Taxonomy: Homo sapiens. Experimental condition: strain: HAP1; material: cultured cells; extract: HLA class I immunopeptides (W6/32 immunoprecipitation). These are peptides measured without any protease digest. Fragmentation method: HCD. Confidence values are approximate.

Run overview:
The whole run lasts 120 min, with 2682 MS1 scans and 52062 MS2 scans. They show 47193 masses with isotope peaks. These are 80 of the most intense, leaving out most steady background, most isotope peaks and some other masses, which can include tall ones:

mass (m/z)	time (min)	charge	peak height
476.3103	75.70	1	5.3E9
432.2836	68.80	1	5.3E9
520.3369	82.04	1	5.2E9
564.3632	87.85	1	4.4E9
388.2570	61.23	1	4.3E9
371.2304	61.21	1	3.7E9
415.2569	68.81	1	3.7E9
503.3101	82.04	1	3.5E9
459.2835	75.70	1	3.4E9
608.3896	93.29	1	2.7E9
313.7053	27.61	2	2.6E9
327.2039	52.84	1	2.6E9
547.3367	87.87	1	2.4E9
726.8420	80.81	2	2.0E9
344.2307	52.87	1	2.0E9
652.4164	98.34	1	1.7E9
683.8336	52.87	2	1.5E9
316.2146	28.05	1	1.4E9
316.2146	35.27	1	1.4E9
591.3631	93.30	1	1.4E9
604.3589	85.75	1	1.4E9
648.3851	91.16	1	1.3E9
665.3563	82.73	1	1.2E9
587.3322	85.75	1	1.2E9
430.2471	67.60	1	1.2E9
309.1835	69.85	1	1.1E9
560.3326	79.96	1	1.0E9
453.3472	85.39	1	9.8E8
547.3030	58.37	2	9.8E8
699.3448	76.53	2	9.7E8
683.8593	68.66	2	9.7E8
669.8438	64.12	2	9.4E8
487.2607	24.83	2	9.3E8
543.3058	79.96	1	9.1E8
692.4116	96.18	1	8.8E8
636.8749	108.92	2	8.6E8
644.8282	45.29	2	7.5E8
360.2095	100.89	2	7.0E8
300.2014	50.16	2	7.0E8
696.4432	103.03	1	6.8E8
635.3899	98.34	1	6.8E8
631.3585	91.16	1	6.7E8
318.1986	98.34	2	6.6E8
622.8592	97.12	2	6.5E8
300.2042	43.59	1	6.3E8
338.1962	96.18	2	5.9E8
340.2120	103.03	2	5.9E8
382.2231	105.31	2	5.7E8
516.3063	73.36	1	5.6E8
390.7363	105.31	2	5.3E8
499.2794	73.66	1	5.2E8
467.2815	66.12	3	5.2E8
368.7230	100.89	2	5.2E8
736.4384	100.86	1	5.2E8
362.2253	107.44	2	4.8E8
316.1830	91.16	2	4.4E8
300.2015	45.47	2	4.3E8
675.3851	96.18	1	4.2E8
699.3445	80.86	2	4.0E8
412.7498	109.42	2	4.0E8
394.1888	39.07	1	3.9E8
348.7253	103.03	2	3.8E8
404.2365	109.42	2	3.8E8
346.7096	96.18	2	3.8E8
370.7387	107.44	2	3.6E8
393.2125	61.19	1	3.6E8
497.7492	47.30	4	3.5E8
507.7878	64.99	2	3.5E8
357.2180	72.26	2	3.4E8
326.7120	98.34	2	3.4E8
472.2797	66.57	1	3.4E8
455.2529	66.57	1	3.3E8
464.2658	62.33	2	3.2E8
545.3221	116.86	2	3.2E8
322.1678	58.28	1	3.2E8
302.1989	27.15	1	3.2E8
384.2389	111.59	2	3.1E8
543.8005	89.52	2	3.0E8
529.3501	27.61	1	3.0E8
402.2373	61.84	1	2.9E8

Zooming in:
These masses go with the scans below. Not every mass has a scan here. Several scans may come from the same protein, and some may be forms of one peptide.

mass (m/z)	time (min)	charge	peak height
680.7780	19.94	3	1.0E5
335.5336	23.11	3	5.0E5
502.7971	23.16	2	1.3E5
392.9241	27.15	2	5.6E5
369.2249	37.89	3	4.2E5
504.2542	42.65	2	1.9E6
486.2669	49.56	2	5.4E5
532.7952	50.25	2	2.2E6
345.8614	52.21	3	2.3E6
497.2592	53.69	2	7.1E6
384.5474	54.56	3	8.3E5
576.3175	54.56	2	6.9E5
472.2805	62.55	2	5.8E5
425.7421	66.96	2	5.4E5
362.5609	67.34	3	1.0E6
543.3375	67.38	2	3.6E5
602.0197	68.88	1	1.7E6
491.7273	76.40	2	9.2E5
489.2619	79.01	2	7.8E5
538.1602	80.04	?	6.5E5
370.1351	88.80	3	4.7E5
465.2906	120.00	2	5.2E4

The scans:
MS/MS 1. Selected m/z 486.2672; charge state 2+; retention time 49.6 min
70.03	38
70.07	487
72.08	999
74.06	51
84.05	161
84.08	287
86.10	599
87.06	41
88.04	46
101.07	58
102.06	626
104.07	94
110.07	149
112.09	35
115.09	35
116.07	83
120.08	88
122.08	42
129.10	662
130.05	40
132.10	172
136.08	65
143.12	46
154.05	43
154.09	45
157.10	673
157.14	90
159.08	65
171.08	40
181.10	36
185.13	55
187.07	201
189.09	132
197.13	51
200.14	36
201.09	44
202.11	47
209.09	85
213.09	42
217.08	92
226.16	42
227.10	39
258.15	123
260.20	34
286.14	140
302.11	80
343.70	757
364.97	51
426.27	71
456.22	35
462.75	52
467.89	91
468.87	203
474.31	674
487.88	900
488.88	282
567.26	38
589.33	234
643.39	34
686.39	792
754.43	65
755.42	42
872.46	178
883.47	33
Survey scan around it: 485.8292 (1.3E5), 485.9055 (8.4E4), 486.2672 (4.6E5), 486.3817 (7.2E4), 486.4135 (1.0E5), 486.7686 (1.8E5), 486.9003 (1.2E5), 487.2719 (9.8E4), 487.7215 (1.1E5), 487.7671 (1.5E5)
Matches:
* VGEPDSRVL (prob. 0.99)
Peak assignments:
70.07: imm. P
72.08: imm. V
84.05: imm. E-H2O
86.10: imm. L/I
88.04: imm. D
102.06: imm. E
112.09: imm. R-NH3
129.10: a2
132.10: y1
157.10: b2
159.08: GE-CO internal
187.07: GE internal
209.09: EP-H2O internal
213.09: PD internal
227.10: EP internal
258.15: a3
286.14: b3
343.70: y6++
456.22: PDSR internal
474.31: y4
589.33: y5
686.39: y6
872.46: y8

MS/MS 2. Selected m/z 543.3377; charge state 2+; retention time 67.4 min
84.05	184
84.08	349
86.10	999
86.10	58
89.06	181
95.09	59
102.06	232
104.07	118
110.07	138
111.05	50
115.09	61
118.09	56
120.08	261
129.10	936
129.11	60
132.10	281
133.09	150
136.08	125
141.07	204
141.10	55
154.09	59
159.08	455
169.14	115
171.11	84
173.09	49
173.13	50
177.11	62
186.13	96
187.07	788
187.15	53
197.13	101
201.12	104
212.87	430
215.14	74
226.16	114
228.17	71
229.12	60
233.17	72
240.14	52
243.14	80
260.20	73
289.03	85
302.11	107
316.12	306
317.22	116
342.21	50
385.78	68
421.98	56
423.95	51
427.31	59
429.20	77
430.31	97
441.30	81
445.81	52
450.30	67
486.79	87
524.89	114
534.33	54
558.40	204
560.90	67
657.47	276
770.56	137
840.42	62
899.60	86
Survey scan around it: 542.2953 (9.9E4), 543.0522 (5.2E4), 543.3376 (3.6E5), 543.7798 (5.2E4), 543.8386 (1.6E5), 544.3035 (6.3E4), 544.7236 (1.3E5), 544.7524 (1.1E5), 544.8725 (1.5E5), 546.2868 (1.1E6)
Matches:
* GEELVKIGKL (prob. 0.99)
Peak assignments:
84.05: imm. E-H2O
84.08: imm. K-NH3
86.10: imm. L/I
102.06: imm. E
132.10: y1
159.08: a2
171.11: IG internal
186.13: GK internal
187.07: b2
215.14: EL-CO internal
228.17: VK internal
243.14: EL internal
260.20: y2
316.12: b3
317.22: y3
342.21: ELV internal
385.78: y7++
427.31: KIGK internal
429.20: b4
430.31: y4
441.30: y8-H2O++
450.30: y8++
534.33: parent-H2O++
558.40: y5
657.47: y6
770.56: y7
899.60: y8

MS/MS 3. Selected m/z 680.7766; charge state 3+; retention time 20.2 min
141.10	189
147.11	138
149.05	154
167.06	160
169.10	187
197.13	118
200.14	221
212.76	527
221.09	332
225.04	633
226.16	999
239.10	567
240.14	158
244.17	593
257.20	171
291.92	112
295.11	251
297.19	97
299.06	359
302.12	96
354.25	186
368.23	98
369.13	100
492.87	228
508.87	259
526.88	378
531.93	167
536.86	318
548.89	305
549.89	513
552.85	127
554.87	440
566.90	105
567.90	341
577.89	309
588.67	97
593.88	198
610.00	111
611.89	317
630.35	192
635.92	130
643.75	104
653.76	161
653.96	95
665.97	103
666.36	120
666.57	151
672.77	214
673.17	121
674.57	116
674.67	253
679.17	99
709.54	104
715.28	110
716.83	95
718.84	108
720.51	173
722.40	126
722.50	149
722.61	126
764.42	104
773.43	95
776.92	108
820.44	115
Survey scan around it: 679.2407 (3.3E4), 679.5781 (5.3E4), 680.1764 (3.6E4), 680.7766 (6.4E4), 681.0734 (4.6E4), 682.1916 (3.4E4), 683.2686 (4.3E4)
Matches: unknown

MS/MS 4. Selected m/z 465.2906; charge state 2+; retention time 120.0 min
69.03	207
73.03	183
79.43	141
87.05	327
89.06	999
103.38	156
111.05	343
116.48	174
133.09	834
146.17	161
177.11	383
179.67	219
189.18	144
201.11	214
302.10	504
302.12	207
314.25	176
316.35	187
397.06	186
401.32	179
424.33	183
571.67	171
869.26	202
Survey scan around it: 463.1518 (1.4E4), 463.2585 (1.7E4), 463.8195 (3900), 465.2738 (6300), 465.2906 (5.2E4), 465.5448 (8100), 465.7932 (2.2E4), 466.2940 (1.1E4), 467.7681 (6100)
Matches: unknown

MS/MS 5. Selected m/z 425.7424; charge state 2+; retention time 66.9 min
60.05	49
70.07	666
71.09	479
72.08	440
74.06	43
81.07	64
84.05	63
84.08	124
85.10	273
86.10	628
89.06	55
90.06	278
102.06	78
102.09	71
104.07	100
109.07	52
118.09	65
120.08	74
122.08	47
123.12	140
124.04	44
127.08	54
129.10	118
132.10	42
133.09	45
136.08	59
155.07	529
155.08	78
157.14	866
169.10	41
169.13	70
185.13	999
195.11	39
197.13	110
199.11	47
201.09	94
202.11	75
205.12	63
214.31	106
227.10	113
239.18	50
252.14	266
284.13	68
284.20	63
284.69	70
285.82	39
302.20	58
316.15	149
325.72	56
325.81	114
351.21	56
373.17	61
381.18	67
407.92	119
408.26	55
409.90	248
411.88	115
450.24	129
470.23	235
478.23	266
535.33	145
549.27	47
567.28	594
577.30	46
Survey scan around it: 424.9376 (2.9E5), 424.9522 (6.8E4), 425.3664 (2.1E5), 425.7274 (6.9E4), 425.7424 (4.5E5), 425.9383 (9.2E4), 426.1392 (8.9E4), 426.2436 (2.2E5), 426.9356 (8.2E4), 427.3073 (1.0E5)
Matches:
* AIVPPGPEA (prob. 0.99)
Peak assignments:
70.07: imm. P
72.08: imm. V
84.05: imm. E-H2O
86.10: imm. L/I
90.06: y1
102.06: imm. E
155.08: PG internal
157.14: a2
169.13: VP-CO internal
185.13: b2
195.11: PP internal
197.13: VP internal
199.11: PE-CO internal
201.09: y2-H2O
227.10: PE internal
252.14: PPG internal
284.13: GPE internal
284.20: b3
316.15: y3
351.21: VPPG internal
373.17: y4
381.18: PGPE internal
470.23: y5
478.23: PPGPE internal
535.33: b6
549.27: y6-H2O
567.28: y6

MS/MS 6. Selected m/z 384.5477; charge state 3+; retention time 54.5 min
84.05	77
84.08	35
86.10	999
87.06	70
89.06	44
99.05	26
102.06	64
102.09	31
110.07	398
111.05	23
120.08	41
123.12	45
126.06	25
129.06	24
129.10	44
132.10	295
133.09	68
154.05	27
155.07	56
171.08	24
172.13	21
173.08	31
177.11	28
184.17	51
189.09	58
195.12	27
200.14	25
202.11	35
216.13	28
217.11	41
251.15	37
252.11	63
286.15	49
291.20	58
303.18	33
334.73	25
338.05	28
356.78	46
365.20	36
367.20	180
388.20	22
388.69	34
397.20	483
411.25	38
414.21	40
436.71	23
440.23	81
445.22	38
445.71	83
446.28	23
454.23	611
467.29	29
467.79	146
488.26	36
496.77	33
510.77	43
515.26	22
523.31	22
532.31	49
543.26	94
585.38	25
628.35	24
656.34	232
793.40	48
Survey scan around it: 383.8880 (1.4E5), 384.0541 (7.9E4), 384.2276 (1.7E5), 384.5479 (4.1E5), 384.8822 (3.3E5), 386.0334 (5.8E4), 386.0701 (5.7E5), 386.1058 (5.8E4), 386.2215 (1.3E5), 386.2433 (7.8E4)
Matches:
* REQELHNLL (prob. 0.99)
Peak assignments:
84.05: imm. E-H2O
86.10: imm. L/I
87.06: imm. N
102.06: imm. E
110.07: imm. H
132.10: y1
251.15: LH internal
252.11: HN internal
286.15: b2
365.20: LHN internal
388.20: b6-H2O++
388.69: b6-NH3++
397.20: b6++
414.21: b3
445.22: b7-H2O++
445.71: b7-NH3++
454.23: b7++
510.77: b8++
515.26: a4
543.26: b4
628.35: a5
656.34: b5
793.40: b6

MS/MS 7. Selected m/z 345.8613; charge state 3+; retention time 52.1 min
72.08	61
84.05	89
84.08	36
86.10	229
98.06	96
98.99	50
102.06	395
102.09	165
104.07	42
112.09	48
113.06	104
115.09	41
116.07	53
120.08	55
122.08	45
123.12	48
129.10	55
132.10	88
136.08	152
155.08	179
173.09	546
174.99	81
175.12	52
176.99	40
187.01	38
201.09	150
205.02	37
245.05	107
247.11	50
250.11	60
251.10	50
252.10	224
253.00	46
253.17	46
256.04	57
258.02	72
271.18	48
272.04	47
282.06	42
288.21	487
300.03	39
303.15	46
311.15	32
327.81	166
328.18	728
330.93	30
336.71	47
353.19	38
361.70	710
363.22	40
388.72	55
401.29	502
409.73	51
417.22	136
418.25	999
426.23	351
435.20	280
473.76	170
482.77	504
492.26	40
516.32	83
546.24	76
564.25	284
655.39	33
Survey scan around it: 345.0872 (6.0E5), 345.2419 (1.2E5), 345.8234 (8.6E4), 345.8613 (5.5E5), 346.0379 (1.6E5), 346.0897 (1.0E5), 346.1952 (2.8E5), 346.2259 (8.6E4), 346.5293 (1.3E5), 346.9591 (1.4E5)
Matches:
* AEYRDIRL (prob. 0.99)
Peak assignments:
84.05: imm. E-H2O
86.10: imm. L/I
102.06: imm. E
112.09: imm. R-NH3
132.10: y1
136.08: imm. Y
173.09: a2
201.09: b2
271.18: y2-NH3
288.21: y2
336.71: y5++
401.29: y3
409.73: y6-NH3++
418.25: y6++
435.20: YRD internal
473.76: y7-H2O++
482.77: y7++
516.32: y4
564.25: EYRD internal
655.39: y5-NH3

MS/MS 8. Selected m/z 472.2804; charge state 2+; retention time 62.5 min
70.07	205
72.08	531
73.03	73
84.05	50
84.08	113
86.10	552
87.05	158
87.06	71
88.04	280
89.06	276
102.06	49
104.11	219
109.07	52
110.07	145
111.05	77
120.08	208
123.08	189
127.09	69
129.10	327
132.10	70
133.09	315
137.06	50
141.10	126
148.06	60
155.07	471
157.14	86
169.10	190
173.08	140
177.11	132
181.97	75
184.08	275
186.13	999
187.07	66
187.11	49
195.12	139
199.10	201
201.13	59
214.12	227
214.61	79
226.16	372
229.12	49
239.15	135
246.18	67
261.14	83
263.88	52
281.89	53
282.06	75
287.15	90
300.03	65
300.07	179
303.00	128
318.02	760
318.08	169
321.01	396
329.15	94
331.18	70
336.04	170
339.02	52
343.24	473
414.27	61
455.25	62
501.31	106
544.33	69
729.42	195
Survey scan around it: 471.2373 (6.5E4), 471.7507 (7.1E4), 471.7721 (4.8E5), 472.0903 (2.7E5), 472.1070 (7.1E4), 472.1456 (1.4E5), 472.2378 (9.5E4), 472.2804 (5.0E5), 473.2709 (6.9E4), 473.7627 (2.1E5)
Matches:
* SLEISAPKV (prob. 0.99)
Peak assignments:
70.07: imm. P
72.08: imm. V
84.05: imm. E-H2O
84.08: imm. K-NH3
86.10: imm. L/I
102.06: imm. E
201.13: b2
246.18: y2
343.24: y3
414.27: y4
501.31: y5

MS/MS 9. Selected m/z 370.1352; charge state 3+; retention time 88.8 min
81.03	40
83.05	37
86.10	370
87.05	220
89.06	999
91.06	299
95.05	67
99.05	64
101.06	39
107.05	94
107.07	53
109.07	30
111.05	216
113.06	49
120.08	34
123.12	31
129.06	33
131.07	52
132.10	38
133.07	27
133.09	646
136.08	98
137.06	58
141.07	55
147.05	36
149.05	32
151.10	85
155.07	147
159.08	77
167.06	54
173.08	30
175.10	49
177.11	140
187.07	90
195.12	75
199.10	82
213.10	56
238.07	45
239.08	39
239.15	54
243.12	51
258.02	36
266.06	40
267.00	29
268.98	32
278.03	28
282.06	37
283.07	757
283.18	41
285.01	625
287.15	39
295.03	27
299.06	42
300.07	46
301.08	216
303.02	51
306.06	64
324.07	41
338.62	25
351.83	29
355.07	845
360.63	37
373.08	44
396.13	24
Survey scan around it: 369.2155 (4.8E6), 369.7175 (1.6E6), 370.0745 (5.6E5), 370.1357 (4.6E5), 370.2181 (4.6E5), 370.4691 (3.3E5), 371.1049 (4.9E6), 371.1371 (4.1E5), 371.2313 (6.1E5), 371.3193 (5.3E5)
Matches: no confident match

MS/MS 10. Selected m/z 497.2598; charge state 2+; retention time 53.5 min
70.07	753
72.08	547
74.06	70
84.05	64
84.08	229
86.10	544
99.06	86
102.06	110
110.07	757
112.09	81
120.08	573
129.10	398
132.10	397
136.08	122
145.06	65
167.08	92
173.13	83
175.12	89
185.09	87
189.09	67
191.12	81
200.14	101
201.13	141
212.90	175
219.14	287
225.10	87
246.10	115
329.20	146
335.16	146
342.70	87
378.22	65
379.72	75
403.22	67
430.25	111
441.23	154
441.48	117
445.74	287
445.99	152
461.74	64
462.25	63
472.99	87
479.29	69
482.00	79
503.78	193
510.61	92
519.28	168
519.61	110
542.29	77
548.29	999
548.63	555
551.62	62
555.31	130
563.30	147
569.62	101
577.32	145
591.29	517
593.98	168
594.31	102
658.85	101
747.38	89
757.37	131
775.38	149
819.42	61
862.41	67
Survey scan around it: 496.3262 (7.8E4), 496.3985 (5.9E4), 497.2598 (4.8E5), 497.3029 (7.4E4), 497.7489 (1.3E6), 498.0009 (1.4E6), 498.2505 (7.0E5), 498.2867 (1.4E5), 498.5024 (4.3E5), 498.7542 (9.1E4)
Matches:
* RAFSEPSSL (prob. 0.85)
* other (prob. 0.15)
Peak assignments:
70.07: imm. P
84.05: imm. E-H2O
86.10: imm. L/I
102.06: imm. E
112.09: imm. R-NH3
120.08: imm. F
132.10: y1
201.13: y2-H2O
219.14: y2
403.22: y4
462.25: b4
563.30: a5
591.29: b5
747.38: a7
757.37: b7-H2O
775.38: b7
862.41: b8

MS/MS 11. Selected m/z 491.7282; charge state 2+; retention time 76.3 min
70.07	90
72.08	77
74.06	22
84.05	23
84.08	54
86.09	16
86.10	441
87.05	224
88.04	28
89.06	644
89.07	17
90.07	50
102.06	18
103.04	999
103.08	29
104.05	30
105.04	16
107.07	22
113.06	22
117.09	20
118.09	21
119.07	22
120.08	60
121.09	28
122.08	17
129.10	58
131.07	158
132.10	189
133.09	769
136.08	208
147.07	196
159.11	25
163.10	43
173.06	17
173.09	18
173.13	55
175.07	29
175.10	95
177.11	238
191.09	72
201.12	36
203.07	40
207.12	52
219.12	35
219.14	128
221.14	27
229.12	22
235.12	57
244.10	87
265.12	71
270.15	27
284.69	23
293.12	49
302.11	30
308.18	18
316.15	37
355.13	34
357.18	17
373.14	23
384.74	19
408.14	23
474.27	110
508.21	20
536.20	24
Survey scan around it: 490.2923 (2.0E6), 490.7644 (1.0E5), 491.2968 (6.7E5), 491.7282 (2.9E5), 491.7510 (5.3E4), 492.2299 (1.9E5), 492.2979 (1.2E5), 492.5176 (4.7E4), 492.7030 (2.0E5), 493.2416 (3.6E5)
Matches:
* YEDGALDSL (prob. 0.98)
Peak assignments:
84.05: imm. E-H2O
86.10: imm. L/I
88.04: imm. D
102.06: imm. E
132.10: y1
136.08: imm. Y
201.12: y2-H2O
219.14: y2
265.12: a2
293.12: b2
316.15: y3-H2O
408.14: b3
508.21: a5
536.20: b5

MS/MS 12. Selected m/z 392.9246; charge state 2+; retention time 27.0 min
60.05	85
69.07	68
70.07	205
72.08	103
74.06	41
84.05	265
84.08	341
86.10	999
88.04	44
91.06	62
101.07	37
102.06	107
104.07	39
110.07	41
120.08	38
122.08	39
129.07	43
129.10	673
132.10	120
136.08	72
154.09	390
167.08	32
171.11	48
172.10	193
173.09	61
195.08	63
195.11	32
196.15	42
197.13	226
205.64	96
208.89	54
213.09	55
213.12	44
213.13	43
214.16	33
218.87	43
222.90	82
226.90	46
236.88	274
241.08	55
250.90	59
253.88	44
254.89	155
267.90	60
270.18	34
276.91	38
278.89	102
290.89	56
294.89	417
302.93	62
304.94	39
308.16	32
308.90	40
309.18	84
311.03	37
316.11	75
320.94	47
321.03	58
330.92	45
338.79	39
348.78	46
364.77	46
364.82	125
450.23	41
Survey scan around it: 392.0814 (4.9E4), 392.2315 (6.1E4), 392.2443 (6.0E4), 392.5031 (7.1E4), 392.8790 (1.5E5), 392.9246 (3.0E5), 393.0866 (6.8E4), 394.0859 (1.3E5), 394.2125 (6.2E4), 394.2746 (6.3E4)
Matches: unknown

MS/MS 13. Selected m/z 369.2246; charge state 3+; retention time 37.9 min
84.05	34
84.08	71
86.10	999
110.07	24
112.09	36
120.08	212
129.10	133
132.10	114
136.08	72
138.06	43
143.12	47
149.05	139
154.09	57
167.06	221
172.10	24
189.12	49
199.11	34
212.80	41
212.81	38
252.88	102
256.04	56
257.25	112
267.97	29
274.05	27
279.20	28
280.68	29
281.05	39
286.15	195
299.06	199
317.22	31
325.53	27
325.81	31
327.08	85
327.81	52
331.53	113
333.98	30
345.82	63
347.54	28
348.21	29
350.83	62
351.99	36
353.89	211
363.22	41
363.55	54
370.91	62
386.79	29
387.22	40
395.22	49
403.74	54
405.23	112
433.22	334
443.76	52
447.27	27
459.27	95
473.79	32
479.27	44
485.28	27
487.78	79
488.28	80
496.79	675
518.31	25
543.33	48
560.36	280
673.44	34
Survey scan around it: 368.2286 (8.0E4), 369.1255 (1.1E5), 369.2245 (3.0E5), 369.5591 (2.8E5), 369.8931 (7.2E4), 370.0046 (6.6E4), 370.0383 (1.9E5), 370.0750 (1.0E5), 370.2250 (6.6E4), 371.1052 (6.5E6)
Matches:
* REFLSRKGL (prob. 0.99)
Peak assignments:
84.05: imm. E-H2O
84.08: imm. K-NH3
86.10: imm. L/I
112.09: imm. R-NH3
120.08: imm. F
132.10: y1
189.12: y2
280.68: y5++
286.15: b2
317.22: y3
363.22: parent-H2O+++
363.55: parent-NH3+++
395.22: b6++
405.23: a3
433.22: b3
459.27: b7++
479.27: b8-NH3++
487.78: b8++
488.28: b8++ isotope
543.33: y5-NH3
560.36: y5
673.44: y6

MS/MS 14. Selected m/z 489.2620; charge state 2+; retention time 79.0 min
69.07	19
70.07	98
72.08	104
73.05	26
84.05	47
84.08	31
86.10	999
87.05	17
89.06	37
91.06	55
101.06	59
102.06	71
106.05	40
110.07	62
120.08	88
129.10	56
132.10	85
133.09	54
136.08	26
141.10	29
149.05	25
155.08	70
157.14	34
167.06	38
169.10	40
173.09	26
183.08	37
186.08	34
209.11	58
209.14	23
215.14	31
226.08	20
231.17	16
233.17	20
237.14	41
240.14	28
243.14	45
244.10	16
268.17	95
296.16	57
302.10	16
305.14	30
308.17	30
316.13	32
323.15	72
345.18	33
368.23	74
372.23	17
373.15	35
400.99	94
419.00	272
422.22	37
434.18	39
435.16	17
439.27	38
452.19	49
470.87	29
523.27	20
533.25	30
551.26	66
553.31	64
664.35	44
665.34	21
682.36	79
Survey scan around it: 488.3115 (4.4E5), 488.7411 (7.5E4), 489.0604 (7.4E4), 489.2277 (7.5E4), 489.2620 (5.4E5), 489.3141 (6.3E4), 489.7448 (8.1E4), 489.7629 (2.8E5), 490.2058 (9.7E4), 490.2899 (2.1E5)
Matches:
* (pyro)-QAIENAHVL (prob. 0.99)
Peak assignments:
72.08: imm. V
84.05: a1
86.10: imm. L/I
102.06: imm. E
110.07: imm. H
132.10: y1
155.08: a2
183.08: b2
209.11: AH internal
209.14: HV-CO internal
215.14: IE-CO internal
226.08: EN-H2O internal
231.17: y2
237.14: HV internal
243.14: IE internal
244.10: EN internal
268.17: a3
296.16: b3
308.17: AHV internal
323.15: NAH internal
368.23: y3
422.22: NAHV internal
439.27: y4
452.19: ENAH internal
553.31: y5
664.35: y6-H2O
665.34: y6-NH3
682.36: y6

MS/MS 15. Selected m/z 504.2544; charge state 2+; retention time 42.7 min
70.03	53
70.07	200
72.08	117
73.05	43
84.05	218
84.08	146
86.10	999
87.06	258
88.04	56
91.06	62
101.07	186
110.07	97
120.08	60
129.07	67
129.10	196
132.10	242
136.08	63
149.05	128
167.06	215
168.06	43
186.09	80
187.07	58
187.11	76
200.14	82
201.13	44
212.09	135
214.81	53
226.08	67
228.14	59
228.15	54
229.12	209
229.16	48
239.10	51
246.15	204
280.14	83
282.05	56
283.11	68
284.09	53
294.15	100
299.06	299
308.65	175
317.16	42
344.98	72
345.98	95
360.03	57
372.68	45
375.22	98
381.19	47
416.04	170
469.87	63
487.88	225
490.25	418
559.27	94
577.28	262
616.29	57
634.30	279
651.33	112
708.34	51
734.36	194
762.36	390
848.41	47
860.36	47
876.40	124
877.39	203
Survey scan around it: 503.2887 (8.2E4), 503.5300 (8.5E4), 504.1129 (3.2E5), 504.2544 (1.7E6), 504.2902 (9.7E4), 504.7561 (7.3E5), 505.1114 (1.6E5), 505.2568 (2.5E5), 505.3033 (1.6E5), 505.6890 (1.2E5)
Matches:
* RAFDSGQNL (prob. 0.99)
Peak assignments:
84.05: imm. Q-NH3
86.10: imm. L/I
87.06: imm. N
88.04: imm. D
101.07: imm. Q
120.08: imm. F
132.10: y1
186.09: GQ internal
228.14: y2-H2O
228.15: b2
229.12: y2-NH3
246.15: y2
280.14: b5-H2O++
308.65: b6-H2O++
372.68: b7-H2O++
375.22: b3
490.25: b4
559.27: b5-H2O
577.28: b5
616.29: b6-H2O
634.30: b6
734.36: a7
762.36: b7
848.41: a8
876.40: b8

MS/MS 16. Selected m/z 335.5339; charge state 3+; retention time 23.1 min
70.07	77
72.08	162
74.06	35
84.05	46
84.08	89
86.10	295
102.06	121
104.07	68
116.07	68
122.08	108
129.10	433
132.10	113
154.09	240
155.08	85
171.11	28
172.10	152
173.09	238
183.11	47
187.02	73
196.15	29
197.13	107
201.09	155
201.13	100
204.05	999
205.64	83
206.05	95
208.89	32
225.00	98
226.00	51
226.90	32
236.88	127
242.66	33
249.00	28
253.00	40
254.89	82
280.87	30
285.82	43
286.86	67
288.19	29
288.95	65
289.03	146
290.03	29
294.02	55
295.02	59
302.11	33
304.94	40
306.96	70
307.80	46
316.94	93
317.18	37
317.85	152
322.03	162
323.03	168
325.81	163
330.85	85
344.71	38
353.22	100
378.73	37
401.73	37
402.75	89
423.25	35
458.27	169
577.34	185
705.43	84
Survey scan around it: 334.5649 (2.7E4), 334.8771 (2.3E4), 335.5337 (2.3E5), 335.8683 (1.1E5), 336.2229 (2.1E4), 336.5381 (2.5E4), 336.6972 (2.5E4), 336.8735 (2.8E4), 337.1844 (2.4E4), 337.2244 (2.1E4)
Matches:
* AEVKSRTTL (prob. 0.99)
Peak assignments:
72.08: imm. V
74.06: imm. T
84.05: imm. E-H2O
84.08: imm. K-NH3
86.10: imm. L/I
102.06: imm. E
132.10: y1
173.09: a2
201.09: b2
344.71: y6-NH3++
353.22: y6++
402.75: y7++
458.27: y8-H2O++
577.34: y5
705.43: y6

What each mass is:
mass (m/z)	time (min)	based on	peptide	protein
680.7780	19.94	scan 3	unlabelled	-
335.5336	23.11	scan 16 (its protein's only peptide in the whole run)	AEVKSRTTL	AIFM1 (rests on one peptide)
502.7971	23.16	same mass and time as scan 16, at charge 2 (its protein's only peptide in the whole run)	AEVKSRTTL	AIFM1 (rests on one peptide)
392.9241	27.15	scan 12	unlabelled	-
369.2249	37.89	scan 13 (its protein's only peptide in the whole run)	REFLSRKGL	MINDY4 (rests on one peptide)
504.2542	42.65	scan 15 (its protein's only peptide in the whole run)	RAFDSGQNL	EEF2K (rests on one peptide)
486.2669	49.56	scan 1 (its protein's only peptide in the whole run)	VGEPDSRVL	ADAM17 (rests on one peptide)
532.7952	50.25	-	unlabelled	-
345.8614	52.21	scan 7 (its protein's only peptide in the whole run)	AEYRDIRL	PSME1 (rests on one peptide)
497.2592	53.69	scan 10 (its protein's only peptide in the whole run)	RAFSEPSSL	ZNF333 (rests on one peptide)
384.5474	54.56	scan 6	REQELHNLL	KIF11
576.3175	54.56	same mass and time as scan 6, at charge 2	REQELHNLL	KIF11
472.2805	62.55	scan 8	SLEISAPKV	AHNAK
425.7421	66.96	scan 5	AIVPPGPEA	QKI
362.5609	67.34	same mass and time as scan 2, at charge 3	GEELVKIGKL	KIF11
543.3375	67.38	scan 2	GEELVKIGKL	KIF11
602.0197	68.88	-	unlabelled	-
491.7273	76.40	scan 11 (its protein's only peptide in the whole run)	YEDGALDSL	IRAK1 (rests on one peptide)
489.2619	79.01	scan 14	(pyro)-QAIENAHVL	IREB2
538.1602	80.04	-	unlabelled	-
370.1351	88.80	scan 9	unlabelled	-
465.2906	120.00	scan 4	unlabelled	-

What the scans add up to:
- Scans 2 and 6: 2 peptides of Kinesin-like protein KIF11 (KIF11, P52732). These scans cover residues 252-261 and 840-848 of its 1056 residues.